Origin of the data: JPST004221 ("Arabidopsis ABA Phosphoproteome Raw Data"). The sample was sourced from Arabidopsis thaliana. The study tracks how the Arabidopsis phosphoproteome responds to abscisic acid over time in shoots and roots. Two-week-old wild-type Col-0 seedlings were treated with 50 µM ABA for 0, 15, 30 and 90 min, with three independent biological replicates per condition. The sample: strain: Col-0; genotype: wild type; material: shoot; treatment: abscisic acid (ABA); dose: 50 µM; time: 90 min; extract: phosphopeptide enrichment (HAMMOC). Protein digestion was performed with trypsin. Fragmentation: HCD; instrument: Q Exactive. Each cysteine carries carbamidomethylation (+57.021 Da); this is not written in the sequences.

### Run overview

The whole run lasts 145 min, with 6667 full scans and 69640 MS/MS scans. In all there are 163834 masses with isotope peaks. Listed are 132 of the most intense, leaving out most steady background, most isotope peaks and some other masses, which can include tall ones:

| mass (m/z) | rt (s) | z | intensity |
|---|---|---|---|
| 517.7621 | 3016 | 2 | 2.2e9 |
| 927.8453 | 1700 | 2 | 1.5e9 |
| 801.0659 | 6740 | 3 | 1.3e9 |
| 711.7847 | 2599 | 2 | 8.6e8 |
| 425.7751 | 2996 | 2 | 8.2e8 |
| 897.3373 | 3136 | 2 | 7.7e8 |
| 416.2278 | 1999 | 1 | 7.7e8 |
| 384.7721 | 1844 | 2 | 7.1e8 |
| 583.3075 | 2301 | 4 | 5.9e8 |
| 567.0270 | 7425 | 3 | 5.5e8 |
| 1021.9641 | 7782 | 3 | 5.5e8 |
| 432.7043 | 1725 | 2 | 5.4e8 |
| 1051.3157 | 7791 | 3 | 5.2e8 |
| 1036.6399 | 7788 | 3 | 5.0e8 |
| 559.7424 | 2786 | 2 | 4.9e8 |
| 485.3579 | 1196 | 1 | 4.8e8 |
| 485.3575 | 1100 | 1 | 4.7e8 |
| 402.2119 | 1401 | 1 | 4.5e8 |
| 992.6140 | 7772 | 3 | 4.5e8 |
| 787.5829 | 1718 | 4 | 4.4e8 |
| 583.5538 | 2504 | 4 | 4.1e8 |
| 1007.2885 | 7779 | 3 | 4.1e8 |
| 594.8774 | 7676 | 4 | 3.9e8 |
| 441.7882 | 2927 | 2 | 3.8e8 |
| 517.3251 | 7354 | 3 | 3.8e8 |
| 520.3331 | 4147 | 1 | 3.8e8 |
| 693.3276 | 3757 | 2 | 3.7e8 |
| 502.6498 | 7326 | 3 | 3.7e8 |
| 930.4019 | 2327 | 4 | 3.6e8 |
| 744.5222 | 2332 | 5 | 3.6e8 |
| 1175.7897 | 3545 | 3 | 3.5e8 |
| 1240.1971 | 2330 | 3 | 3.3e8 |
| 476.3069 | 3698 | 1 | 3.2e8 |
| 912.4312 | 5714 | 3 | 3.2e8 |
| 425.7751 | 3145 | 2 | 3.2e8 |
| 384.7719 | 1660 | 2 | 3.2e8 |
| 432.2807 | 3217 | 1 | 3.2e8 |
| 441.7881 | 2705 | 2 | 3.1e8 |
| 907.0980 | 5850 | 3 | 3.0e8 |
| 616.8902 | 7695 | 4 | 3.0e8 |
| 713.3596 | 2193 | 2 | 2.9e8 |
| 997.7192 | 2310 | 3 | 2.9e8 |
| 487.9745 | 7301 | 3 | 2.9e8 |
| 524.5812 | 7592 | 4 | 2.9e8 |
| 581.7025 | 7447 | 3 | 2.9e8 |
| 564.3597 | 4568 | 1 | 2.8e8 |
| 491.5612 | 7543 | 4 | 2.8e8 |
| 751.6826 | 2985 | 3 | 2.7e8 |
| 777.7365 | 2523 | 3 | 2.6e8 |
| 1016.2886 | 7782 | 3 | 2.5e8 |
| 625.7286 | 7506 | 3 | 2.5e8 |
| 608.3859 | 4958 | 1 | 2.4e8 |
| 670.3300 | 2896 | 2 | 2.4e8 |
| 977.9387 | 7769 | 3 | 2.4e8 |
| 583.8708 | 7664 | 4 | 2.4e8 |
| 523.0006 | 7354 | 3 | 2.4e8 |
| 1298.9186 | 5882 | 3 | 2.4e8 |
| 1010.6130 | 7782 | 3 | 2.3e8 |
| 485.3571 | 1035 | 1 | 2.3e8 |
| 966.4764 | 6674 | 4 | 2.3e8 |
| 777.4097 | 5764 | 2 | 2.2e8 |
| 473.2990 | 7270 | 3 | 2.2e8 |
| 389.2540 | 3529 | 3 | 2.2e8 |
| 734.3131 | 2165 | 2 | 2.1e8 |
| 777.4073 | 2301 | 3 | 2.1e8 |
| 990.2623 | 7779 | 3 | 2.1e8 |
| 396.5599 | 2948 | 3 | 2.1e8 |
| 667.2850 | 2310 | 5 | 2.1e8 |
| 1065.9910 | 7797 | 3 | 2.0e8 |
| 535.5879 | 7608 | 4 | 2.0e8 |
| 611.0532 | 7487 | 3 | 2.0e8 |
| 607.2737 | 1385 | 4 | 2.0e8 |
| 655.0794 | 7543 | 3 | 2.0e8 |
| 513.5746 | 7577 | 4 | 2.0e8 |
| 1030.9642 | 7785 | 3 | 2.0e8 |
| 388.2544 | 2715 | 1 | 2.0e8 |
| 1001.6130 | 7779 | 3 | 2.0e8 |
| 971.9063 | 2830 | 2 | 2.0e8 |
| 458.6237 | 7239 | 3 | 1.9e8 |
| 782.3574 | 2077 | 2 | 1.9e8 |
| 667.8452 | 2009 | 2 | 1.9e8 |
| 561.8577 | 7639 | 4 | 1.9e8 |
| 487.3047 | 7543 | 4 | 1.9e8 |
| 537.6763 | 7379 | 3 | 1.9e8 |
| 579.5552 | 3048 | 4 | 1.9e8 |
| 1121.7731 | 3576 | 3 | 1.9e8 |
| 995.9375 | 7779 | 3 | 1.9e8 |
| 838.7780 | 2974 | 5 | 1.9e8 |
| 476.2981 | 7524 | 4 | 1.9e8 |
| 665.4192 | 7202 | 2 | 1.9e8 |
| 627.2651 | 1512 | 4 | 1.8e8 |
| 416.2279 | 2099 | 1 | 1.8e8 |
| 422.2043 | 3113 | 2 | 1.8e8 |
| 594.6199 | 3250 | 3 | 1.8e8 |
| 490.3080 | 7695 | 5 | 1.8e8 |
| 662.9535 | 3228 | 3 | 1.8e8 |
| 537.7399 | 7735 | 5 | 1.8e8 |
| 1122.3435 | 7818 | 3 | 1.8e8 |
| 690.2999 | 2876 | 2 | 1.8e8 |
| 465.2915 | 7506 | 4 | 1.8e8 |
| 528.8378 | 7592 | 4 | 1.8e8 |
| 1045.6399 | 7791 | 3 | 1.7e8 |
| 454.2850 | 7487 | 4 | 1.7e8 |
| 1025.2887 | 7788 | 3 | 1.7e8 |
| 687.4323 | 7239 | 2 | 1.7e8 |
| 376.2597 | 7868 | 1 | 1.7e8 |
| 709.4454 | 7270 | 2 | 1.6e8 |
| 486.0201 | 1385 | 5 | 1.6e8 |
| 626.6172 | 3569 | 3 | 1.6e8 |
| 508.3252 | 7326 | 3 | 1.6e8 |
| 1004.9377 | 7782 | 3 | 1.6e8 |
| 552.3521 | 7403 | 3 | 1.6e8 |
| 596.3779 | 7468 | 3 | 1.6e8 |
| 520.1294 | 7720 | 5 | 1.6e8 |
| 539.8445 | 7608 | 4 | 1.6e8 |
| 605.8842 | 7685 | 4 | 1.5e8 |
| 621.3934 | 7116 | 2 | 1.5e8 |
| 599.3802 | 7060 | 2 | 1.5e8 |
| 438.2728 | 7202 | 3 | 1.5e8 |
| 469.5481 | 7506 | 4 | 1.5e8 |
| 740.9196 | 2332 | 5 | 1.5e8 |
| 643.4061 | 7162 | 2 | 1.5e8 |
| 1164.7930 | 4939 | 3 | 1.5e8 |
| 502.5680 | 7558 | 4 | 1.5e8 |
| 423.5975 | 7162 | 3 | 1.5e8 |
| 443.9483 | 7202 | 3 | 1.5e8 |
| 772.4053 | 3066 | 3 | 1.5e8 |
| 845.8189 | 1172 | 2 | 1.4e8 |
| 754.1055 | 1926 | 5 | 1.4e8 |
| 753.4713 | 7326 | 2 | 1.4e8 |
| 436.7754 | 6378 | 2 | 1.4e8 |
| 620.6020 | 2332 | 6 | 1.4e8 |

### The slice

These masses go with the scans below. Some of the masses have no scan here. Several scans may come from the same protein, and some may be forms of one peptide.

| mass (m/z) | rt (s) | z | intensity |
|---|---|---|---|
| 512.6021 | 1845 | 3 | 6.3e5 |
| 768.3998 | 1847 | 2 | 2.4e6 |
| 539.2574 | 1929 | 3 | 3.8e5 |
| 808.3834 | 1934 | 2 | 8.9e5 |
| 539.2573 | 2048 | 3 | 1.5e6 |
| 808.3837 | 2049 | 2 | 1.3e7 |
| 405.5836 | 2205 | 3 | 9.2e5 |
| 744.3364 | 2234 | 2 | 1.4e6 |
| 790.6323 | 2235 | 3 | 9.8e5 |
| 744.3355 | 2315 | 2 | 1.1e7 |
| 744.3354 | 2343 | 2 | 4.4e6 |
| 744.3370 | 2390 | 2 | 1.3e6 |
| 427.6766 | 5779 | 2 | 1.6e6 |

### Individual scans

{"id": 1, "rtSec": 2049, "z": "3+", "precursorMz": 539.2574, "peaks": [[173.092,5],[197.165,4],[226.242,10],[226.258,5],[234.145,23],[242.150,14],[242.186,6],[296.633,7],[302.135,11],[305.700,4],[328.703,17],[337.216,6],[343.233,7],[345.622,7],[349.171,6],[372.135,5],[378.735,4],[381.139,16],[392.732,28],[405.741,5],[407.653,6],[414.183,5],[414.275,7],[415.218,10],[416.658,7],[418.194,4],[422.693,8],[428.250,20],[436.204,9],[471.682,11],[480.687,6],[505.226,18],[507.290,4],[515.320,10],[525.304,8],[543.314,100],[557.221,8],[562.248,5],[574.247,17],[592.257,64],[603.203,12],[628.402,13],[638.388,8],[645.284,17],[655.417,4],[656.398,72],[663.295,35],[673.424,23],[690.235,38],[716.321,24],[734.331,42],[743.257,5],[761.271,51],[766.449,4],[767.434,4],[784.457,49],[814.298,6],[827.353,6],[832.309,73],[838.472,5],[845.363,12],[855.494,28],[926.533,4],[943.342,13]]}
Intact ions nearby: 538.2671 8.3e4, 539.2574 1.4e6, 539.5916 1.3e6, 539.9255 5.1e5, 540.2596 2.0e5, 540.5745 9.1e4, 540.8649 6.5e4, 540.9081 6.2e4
Labelled peaks: 234.145 y2 | 349.171 y3 | 436.204 y4 | 603.203 y5 | 690.235 y6 | 345.622 y6²⁺ | 761.271 y7 | 381.139 y7²⁺ | 832.309 y8 | 416.658 y8²⁺ | 480.687 y9²⁺ | 242.186 b2 | 343.233 b3 | 414.275 b4 | 543.314 b5 | 656.398 b6 | 328.703 b6²⁺ | 784.457 b7 | 392.732 b7²⁺ | 855.494 b8 | 428.250 b8²⁺ | 926.533 b9 | 507.290 b10²⁺ | 418.194 y4-H2O | 505.226 y5-H3PO4 | 592.257 y6-H3PO4 | 296.633 y6-H3PO4²⁺ | 663.295 y7-H3PO4 | 743.257 y7-H2O | 372.135 y7-H2O²⁺ | 734.331 y8-H3PO4 | 814.298 y8-H2O | 407.653 y8-H2O²⁺ | 943.342 y9-NH3 | 471.682 y9-H2O²⁺ | 525.304 b5-H2O | 638.388 b6-H2O | 766.449 b7-H2O | 767.434 b7-NH3 | 838.472 b8-NH3 | 515.320 a5 | 628.402 a6 | 173.092 internal TA | 242.150 internal LQ | 302.135 internal TAE | 415.218 internal ITAE
Hits:
1. KITAELQAASS(ph)SDSK (fairly confident)
2. KITAELQAASSS(ph)DSK (doubtful)
Positional isomers that this scan does not fully resolve.
Source protein: Beta carbonic anhydrase 2, chloroplastic (BCA2, P42737)

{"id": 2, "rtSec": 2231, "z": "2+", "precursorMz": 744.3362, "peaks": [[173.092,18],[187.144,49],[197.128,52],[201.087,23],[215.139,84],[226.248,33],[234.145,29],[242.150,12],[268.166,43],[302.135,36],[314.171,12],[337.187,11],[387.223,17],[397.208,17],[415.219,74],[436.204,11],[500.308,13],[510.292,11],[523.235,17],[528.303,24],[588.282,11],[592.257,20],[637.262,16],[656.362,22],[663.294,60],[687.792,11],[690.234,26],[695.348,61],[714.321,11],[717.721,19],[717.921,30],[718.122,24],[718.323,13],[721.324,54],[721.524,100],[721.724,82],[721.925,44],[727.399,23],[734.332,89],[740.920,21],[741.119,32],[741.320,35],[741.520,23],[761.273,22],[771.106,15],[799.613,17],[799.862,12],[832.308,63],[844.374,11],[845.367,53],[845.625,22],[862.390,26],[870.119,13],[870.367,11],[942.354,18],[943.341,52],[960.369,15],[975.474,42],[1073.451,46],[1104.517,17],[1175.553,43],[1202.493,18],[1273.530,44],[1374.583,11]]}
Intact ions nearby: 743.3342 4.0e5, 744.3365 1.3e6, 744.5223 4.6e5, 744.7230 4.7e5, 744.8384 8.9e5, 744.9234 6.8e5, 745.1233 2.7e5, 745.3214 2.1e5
Relative to scan 1, this peptide measures about 128.09 Da lighter. The peaks in common include that scan's y2, y4, y6, y7 and y8. Shifted by that mass: that scan's b3 to 215.139 (b2 here), b5 to 415.219 (b4 here), b6 to 528.303 (b5 here), b7 to 656.362 (b6 here), b8 to 727.399 (b7 here).
Labelled peaks: 234.145 y2 | 436.204 y4 | 523.235 y5 | 690.234 y6 | 761.273 y7 | 832.308 y8 | 960.369 y9 | 1073.451 y10 | 1202.493 y11 | 1273.530 y12 | 637.262 y12²⁺ | 1374.583 y13 | 687.792 y13²⁺ | 215.139 b2 | 415.219 b4 | 528.303 b5 | 656.362 b6 | 727.399 b7 | 592.257 y6-H3PO4 | 663.294 y7-H3PO4 | 734.332 y8-H3PO4 | 862.390 y9-H3PO4 | 942.354 y9-H2O | 943.341 y9-NH3 | 975.474 y10-H3PO4 | 1104.517 y11-H3PO4 | 1175.553 y12-H3PO4 | 588.282 y12-H3PO4²⁺ | 197.128 b2-H2O | 268.166 b3-H2O | 397.208 b4-H2O | 510.292 b5-H2O | 187.144 a2 | 387.223 a4 | 500.308 a5 | 695.348 parent-H3PO4²⁺ | 173.092 internal TA | 201.087 internal AE | 242.150 internal LQ | 302.135 internal TAE | 314.171 internal AEL
Hits:
1. ITAELQAAS(ph)SSDSK (fairly confident)
2. ITAELQAASS(ph)SDSK (doubtful)
Positional isomers that this scan does not fully resolve.
Source protein: Beta carbonic anhydrase 2, chloroplastic (BCA2, P42737)

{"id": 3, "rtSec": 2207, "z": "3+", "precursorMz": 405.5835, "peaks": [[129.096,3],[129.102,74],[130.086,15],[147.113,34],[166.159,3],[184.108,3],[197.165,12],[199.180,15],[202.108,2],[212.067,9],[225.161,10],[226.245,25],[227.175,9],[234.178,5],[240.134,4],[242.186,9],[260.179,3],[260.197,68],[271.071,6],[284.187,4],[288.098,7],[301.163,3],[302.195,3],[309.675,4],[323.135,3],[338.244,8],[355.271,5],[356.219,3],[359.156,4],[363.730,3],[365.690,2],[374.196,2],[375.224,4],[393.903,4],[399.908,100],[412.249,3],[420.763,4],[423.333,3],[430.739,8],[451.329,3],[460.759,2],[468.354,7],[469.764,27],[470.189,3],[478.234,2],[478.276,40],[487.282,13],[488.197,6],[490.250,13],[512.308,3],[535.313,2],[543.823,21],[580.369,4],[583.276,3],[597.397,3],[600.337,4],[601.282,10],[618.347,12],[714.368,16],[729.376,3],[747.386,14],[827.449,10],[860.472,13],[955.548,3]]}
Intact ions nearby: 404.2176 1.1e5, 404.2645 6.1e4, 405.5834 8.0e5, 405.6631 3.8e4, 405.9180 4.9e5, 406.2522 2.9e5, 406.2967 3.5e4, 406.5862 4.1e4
Labelled peaks: 147.113 y1 | 260.197 y2 | 375.224 y3 | 490.250 y4 | 618.347 y5 | 309.675 y5²⁺ | 747.386 y6 | 374.196 y6²⁺ | 860.472 y7 | 430.739 y7²⁺ | 487.282 y8²⁺ | 543.823 y9²⁺ | 242.186 b2 | 355.271 b3 | 468.354 b4 | 597.397 b5 | 420.763 b7²⁺ | 955.548 b8 | 478.276 b8²⁺ | 129.102 y1-H2O | 130.086 y1-NH3 | 600.337 y5-H2O | 301.163 y5-NH3²⁺ | 729.376 y6-H2O | 535.313 y9-NH3²⁺ | 225.161 b2-NH3 | 338.244 b3-NH3 | 451.329 b4-NH3 | 580.369 b5-NH3 | 412.249 b7-NH3²⁺ | 469.764 b8-NH3²⁺ | 399.908 parent-NH3³⁺ | 199.180 internal LL-CO | 227.175 internal LL | 356.219 internal LIE | 359.156 internal KDD | 488.197 internal EKDD
Hits:
1. KLLIEKDDLK (confident)
Source protein: Beta carbonic anhydrase 2, chloroplastic (BCA2, P42737)

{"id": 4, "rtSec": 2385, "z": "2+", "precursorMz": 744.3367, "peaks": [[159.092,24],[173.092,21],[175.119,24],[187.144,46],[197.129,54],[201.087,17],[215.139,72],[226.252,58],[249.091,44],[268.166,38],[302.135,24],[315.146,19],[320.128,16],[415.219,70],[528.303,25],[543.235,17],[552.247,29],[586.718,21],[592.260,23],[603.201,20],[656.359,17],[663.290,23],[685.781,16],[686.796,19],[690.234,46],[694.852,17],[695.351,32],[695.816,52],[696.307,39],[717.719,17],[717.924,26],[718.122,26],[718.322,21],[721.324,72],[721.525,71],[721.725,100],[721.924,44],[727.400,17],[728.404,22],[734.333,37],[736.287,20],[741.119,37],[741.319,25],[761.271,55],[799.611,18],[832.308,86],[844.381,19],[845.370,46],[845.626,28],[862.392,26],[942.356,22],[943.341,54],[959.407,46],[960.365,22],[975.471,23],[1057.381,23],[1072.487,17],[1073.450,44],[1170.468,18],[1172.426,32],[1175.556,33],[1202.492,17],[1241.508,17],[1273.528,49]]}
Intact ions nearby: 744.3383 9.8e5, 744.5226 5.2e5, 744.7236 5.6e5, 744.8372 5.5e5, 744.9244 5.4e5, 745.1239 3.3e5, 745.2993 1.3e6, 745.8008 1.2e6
Same precursor as scan 2, but 3 min later. A modification may sit on another residue here, which would move the fragments between the two sites. Recurring here: that scan's b7, y6, y7, y8, y9, y10, y11 and y12.
Labelled peaks: 603.201 y5 | 690.234 y6 | 761.271 y7 | 832.308 y8 | 960.365 y9 | 1073.450 y10 | 1202.492 y11 | 1273.528 y12 | 215.139 b2 | 415.219 b4 | 528.303 b5 | 656.359 b6 | 727.400 b7 | 592.260 y6-H3PO4 | 663.290 y7-H3PO4 | 734.333 y8-H3PO4 | 862.392 y9-H3PO4 | 942.356 y9-H2O | 943.341 y9-NH3 | 975.471 y10-H3PO4 | 1175.556 y12-H3PO4 | 197.129 b2-H2O | 268.166 b3-H2O | 187.144 a2 | 695.351 parent-H3PO4²⁺ | 173.092 internal TA | 201.087 internal AE | 302.135 internal TAE
Hits:
1. ITAELQAASSSDS(ph)K (fairly confident)
2. ITAELQAASSS(ph)DSK (doubtful)
Positional isomers that this scan does not fully resolve.
Source protein: Beta carbonic anhydrase 2, chloroplastic (BCA2, P42737)

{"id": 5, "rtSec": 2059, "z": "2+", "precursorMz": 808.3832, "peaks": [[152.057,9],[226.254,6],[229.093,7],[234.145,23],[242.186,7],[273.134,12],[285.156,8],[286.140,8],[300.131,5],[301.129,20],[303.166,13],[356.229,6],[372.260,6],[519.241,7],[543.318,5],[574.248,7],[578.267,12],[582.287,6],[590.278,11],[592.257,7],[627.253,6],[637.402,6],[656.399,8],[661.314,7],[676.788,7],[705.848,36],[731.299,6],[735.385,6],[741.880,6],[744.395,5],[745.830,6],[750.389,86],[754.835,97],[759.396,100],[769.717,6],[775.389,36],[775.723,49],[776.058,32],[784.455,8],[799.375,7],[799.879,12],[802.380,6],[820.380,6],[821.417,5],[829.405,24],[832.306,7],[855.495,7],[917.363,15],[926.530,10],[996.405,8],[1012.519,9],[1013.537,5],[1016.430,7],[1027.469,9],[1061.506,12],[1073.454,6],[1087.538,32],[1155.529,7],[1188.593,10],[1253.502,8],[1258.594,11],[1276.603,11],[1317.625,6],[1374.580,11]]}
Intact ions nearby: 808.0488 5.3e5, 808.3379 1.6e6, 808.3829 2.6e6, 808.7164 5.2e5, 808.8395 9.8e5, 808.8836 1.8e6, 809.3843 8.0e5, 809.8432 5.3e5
Labelled peaks: 234.145 y2 | 832.306 y8 | 1073.454 y10 | 1374.580 y13 | 242.186 b2 | 543.318 b5 | 656.399 b6 | 784.455 b7 | 855.495 b8 | 926.530 b9 | 592.257 y6-H3PO4 | 1276.603 y13-H3PO4 | 759.396 parent-H3PO4²⁺ | 799.375 parent-H2O²⁺ | 799.879 parent-H2O²⁺ isotope
Hits:
1. KITAELQAASSS(ph)DSK (tentative)
2. KITAELQAAS(ph)SSDSK (doubtful)
3. KITAELQAASS(ph)SDSK (doubtful)
Positional isomers that this scan does not fully resolve.
Source protein: Beta carbonic anhydrase 2, chloroplastic (BCA2, P42737)

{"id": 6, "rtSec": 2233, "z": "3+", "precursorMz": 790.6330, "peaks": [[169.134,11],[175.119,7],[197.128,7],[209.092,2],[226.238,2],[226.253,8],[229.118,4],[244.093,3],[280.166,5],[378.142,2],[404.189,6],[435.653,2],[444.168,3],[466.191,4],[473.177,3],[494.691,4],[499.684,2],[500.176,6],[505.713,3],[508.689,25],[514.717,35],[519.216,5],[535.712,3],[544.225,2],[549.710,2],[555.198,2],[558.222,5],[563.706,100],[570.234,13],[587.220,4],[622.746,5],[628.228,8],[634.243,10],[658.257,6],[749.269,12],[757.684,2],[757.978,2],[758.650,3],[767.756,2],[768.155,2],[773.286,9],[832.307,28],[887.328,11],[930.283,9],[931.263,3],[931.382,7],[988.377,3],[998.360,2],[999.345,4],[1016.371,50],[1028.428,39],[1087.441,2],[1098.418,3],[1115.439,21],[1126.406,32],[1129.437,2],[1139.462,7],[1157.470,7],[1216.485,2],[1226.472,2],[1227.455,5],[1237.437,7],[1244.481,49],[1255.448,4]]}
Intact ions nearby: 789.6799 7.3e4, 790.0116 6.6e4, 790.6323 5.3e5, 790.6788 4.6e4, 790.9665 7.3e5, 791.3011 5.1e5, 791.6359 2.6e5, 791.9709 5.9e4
Labelled peaks: no assignments
Hits: no peptide assigned

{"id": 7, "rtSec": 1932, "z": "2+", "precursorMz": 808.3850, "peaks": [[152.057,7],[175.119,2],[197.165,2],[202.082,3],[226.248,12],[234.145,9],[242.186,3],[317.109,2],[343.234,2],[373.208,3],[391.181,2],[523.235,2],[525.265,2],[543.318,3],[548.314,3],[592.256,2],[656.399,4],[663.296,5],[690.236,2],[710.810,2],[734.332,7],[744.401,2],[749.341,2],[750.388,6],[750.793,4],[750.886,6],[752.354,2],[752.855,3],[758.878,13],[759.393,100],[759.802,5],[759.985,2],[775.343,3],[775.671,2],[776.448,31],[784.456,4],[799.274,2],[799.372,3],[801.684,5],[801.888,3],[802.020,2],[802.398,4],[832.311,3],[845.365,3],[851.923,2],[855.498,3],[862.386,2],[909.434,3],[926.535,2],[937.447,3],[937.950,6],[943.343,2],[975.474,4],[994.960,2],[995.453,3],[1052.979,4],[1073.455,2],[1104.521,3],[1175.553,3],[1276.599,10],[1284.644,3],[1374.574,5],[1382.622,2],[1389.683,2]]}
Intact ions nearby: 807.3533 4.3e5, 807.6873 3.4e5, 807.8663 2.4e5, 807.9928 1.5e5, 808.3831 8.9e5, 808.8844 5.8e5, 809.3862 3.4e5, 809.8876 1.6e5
The same neutral mass as scan 1, at another charge, but 2 min earlier. A modification may sit on another residue here, which would move the fragments between the two sites. Recurring here: scan 1's b5, b6, b7, b8, b9, y2, y6 and y8.
Labelled peaks: 234.145 y2 | 523.235 y5 | 690.236 y6 | 832.311 y8 | 1073.455 y10 | 1374.574 y13 | 242.186 b2 | 343.234 b3 | 543.318 b5 | 656.399 b6 | 784.456 b7 | 855.498 b8 | 926.535 b9 | 1382.622 b13 | 592.256 y6-H3PO4 | 663.296 y7-H3PO4 | 734.332 y8-H3PO4 | 862.386 y9-H3PO4 | 943.343 y9-NH3 | 975.474 y10-H3PO4 | 1104.521 y11-H3PO4 | 1175.553 y12-H3PO4 | 1276.599 y13-H3PO4 | 1389.683 y14-H3PO4 | 1284.644 b13-H3PO4 | 759.393 parent-H3PO4²⁺ | 799.372 parent-H2O²⁺
Hits:
1. KITAELQAAS(ph)SSDSK (fairly confident)
2. KITAELQAASSS(ph)DSK (doubtful)
Positional isomers that this scan does not fully resolve.
Source protein: Beta carbonic anhydrase 2, chloroplastic (BCA2, P42737)

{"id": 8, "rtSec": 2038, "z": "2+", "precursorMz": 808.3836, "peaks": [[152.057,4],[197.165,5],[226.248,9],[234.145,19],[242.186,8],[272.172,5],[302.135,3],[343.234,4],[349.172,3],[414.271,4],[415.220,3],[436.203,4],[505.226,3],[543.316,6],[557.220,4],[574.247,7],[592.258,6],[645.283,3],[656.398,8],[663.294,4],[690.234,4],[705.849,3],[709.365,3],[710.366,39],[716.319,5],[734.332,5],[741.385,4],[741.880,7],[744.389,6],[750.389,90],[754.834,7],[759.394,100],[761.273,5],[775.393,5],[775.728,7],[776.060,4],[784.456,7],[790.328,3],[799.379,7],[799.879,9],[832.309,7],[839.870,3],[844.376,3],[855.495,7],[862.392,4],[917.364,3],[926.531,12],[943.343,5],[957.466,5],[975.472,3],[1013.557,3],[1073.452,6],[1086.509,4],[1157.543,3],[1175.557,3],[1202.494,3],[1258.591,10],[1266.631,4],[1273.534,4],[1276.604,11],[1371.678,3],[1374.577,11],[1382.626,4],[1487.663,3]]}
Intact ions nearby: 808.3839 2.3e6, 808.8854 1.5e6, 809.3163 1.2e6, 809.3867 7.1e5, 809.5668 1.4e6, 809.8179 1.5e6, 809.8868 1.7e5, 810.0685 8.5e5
Same neutral mass as scan 1, at another charge and at about the same time. The peaks in common include that scan's b8, b9, y2, y3, y4, y6, y7 and y8.
Labelled peaks: 234.145 y2 | 349.172 y3 | 436.203 y4 | 690.234 y6 | 761.273 y7 | 832.309 y8 | 1073.452 y10 | 1202.494 y11 | 1273.534 y12 | 1374.577 y13 | 1487.663 y14 | 242.186 b2 | 343.234 b3 | 414.271 b4 | 543.316 b5 | 656.398 b6 | 784.456 b7 | 855.495 b8 | 926.531 b9 | 1013.557 b10 | 1382.626 b13 | 505.226 y5-H3PO4 | 592.258 y6-H3PO4 | 663.294 y7-H3PO4 | 734.332 y8-H3PO4 | 862.392 y9-H3PO4 | 943.343 y9-NH3 | 975.472 y10-H3PO4 | 1175.557 y12-H3PO4 | 1276.604 y13-H3PO4 | 1371.678 b14-H3PO4 | 759.394 parent-H3PO4²⁺ | 799.379 parent-H2O²⁺ | 302.135 internal TAE | 415.220 internal ITAE | 799.879 parent-H2O²⁺ isotope
Hits:
1. KITAELQAASS(ph)SDSK (fairly confident)
2. KITAELQAASSS(ph)DSK (doubtful)
3. KITAELQAAS(ph)SSDSK (doubtful)
Positional isomers that this scan does not fully resolve.
Source protein: Beta carbonic anhydrase 2, chloroplastic (BCA2, P42737)

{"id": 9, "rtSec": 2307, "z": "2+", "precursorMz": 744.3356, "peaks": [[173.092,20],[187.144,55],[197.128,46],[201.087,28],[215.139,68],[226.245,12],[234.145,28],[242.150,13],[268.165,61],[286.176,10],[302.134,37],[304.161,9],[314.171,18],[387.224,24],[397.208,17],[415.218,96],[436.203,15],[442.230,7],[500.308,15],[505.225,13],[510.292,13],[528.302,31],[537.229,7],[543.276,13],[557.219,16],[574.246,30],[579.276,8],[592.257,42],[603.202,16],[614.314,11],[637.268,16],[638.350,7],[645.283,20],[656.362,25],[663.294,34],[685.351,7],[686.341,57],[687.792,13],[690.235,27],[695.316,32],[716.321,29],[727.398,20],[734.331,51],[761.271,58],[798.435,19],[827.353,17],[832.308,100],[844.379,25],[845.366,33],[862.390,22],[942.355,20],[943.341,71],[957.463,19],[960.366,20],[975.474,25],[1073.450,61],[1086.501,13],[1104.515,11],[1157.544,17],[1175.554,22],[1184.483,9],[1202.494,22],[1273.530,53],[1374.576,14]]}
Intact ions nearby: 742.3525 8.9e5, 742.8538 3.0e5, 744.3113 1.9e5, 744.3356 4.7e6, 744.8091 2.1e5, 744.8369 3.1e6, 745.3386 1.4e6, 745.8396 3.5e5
The same precursor as scan 2. A modification may sit on another residue here, which would move the fragments between the two sites. Shared peaks include scan 2's y8, y9, y10, y11, y12, y12²⁺, y13 and y13²⁺.
Labelled peaks: 234.145 y2 | 436.203 y4 | 603.202 y5 | 690.235 y6 | 761.271 y7 | 832.308 y8 | 960.366 y9 | 1073.450 y10 | 537.229 y10²⁺ | 1202.494 y11 | 1273.530 y12 | 637.268 y12²⁺ | 1374.576 y13 | 687.792 y13²⁺ | 215.139 b2 | 286.176 b3 | 415.218 b4 | 528.302 b5 | 656.362 b6 | 727.398 b7 | 798.435 b8 | 505.225 y5-H3PO4 | 592.257 y6-H3PO4 | 663.294 y7-H3PO4 | 734.331 y8-H3PO4 | 862.390 y9-H3PO4 | 942.355 y9-H2O | 943.341 y9-NH3 | 975.474 y10-H3PO4 | 1104.515 y11-H3PO4 | 1184.483 y11-H2O | 1175.554 y12-H3PO4 | 197.128 b2-H2O | 268.165 b3-H2O | 397.208 b4-H2O | 510.292 b5-H2O | 638.350 b6-H2O | 187.144 a2 | 387.224 a4 | 500.308 a5 | 173.092 internal TA | 201.087 internal AE | 242.150 internal LQ | 302.134 internal TAE | 314.171 internal AEL | 442.230 internal AELQ
Hits:
1. ITAELQAASS(ph)SDSK (fairly confident)
2. ITAELQAASSS(ph)DSK (doubtful)
Positional isomers that this scan does not fully resolve.
Source protein: Beta carbonic anhydrase 2, chloroplastic (BCA2, P42737)

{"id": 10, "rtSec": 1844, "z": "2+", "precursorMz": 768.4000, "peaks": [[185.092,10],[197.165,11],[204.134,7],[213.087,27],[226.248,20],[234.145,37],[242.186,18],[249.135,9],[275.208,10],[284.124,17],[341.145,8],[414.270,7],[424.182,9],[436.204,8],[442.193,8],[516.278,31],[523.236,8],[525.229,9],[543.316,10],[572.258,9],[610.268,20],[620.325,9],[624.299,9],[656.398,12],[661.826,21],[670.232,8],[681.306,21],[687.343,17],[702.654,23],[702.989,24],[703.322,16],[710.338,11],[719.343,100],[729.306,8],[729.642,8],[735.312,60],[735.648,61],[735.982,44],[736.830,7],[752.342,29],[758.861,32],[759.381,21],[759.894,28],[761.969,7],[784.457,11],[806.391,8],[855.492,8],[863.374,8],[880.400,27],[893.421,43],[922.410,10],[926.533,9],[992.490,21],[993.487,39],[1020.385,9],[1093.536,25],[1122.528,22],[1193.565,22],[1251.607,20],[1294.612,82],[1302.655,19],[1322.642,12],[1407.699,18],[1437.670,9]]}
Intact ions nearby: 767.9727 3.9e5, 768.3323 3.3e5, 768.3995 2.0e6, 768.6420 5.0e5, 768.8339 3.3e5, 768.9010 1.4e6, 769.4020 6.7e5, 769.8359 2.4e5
Against scan 1, this peptide measures about 79.96 Da lighter. Shared peaks include scan 1's b4, b5, b6, b7, b8, b9, y2 and y4. Shifted by that mass: scan 1's y5 to 523.236, y6 to 610.268, y7 to 681.306, y8 to 752.342.
Labelled peaks: 234.145 y2 | 436.204 y4 | 523.236 y5 | 610.268 y6 | 681.306 y7 | 752.342 y8 | 880.400 y9 | 993.487 y10 | 1122.528 y11 | 1193.565 y12 | 1294.612 y13 | 1407.699 y14 | 242.186 b2 | 414.270 b4 | 543.316 b5 | 656.398 b6 | 784.457 b7 | 855.492 b8 | 926.533 b9 | 1302.655 b13 | 735.312 y8-NH3 | 863.374 y9-NH3
Hits:
1. KITAELQAASSSDSK (confident)
Source protein: Beta carbonic anhydrase 2, chloroplastic (BCA2, P42737)

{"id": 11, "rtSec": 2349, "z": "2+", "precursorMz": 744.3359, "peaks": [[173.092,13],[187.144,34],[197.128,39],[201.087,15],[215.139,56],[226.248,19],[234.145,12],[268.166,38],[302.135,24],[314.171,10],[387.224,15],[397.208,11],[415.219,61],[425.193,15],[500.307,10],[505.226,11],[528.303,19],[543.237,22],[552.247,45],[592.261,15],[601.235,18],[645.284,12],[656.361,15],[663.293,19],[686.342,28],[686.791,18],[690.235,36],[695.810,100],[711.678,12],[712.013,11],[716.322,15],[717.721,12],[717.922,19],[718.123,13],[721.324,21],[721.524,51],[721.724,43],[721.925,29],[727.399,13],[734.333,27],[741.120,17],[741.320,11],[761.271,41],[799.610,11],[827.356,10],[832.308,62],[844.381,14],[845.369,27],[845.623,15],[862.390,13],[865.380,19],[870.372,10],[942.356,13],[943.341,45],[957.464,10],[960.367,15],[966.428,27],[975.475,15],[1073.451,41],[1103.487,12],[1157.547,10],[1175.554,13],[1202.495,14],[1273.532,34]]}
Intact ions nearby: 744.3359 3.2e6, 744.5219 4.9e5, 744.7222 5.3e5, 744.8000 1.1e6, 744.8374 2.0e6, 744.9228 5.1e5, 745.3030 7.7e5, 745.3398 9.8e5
Same precursor as scan 2, but 2 min later. A modification may sit on another residue here, which would move the fragments between the two sites. Recurring here: scan 2's y2, y6, y7, y8, y9, y10, y11 and y12.
Labelled peaks: 234.145 y2 | 690.235 y6 | 761.271 y7 | 832.308 y8 | 960.367 y9 | 1073.451 y10 | 1202.495 y11 | 1273.532 y12 | 215.139 b2 | 415.219 b4 | 528.303 b5 | 656.361 b6 | 727.399 b7 | 505.226 y5-H3PO4 | 592.261 y6-H3PO4 | 663.293 y7-H3PO4 | 734.333 y8-H3PO4 | 862.390 y9-H3PO4 | 942.356 y9-H2O | 943.341 y9-NH3 | 975.475 y10-H3PO4 | 1175.554 y12-H3PO4 | 197.128 b2-H2O | 268.166 b3-H2O | 397.208 b4-H2O | 187.144 a2 | 387.224 a4 | 500.307 a5 | 173.092 internal TA | 201.087 internal AE | 302.135 internal TAE | 314.171 internal AEL
Hits:
1. ITAELQAASSS(ph)DSK (leaning)
2. ITAELQAASS(ph)SDSK (doubtful)
3. ITAELQAASSSDS(ph)K (doubtful)
Positional isomers that this scan does not fully resolve.
Source protein: Beta carbonic anhydrase 2, chloroplastic (BCA2, P42737)

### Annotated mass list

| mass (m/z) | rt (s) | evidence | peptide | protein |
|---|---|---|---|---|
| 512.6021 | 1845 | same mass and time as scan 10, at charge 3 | KITAELQAASSSDSK | BCA2 |
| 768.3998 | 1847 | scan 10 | KITAELQAASSSDSK | BCA2 |
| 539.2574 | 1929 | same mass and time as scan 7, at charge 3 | KITAELQAAS(ph)SSDSK (site uncertain) | BCA2 |
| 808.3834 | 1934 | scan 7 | KITAELQAAS(ph)SSDSK (site uncertain) | BCA2 |
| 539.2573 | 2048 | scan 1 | KITAELQAASS(ph)SDSK (site uncertain) | BCA2 |
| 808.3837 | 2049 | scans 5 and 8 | KITAELQAASS(ph)SDSK (site uncertain) | BCA2 |
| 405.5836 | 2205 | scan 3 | KLLIEKDDLK | BCA2 |
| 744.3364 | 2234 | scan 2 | ITAELQAAS(ph)SSDSK (site uncertain) | BCA2 |
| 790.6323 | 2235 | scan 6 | not assigned | - |
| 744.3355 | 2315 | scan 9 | ITAELQAASS(ph)SDSK (site uncertain) | BCA2 |
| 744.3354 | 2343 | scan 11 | ITAELQAASSS(ph)DSK (site uncertain) | BCA2 |
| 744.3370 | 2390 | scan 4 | ITAELQAASSSDS(ph)K (site uncertain) | BCA2 |
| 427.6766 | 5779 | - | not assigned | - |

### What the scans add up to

- Scans 1, 2, 3, 4, 5, 7, 8, 9, 10 and 11: 3 peptides of Beta carbonic anhydrase 2, chloroplastic (BCA2, P42737). These scans cover residues 87-96 and 105-119 of its 331 residues.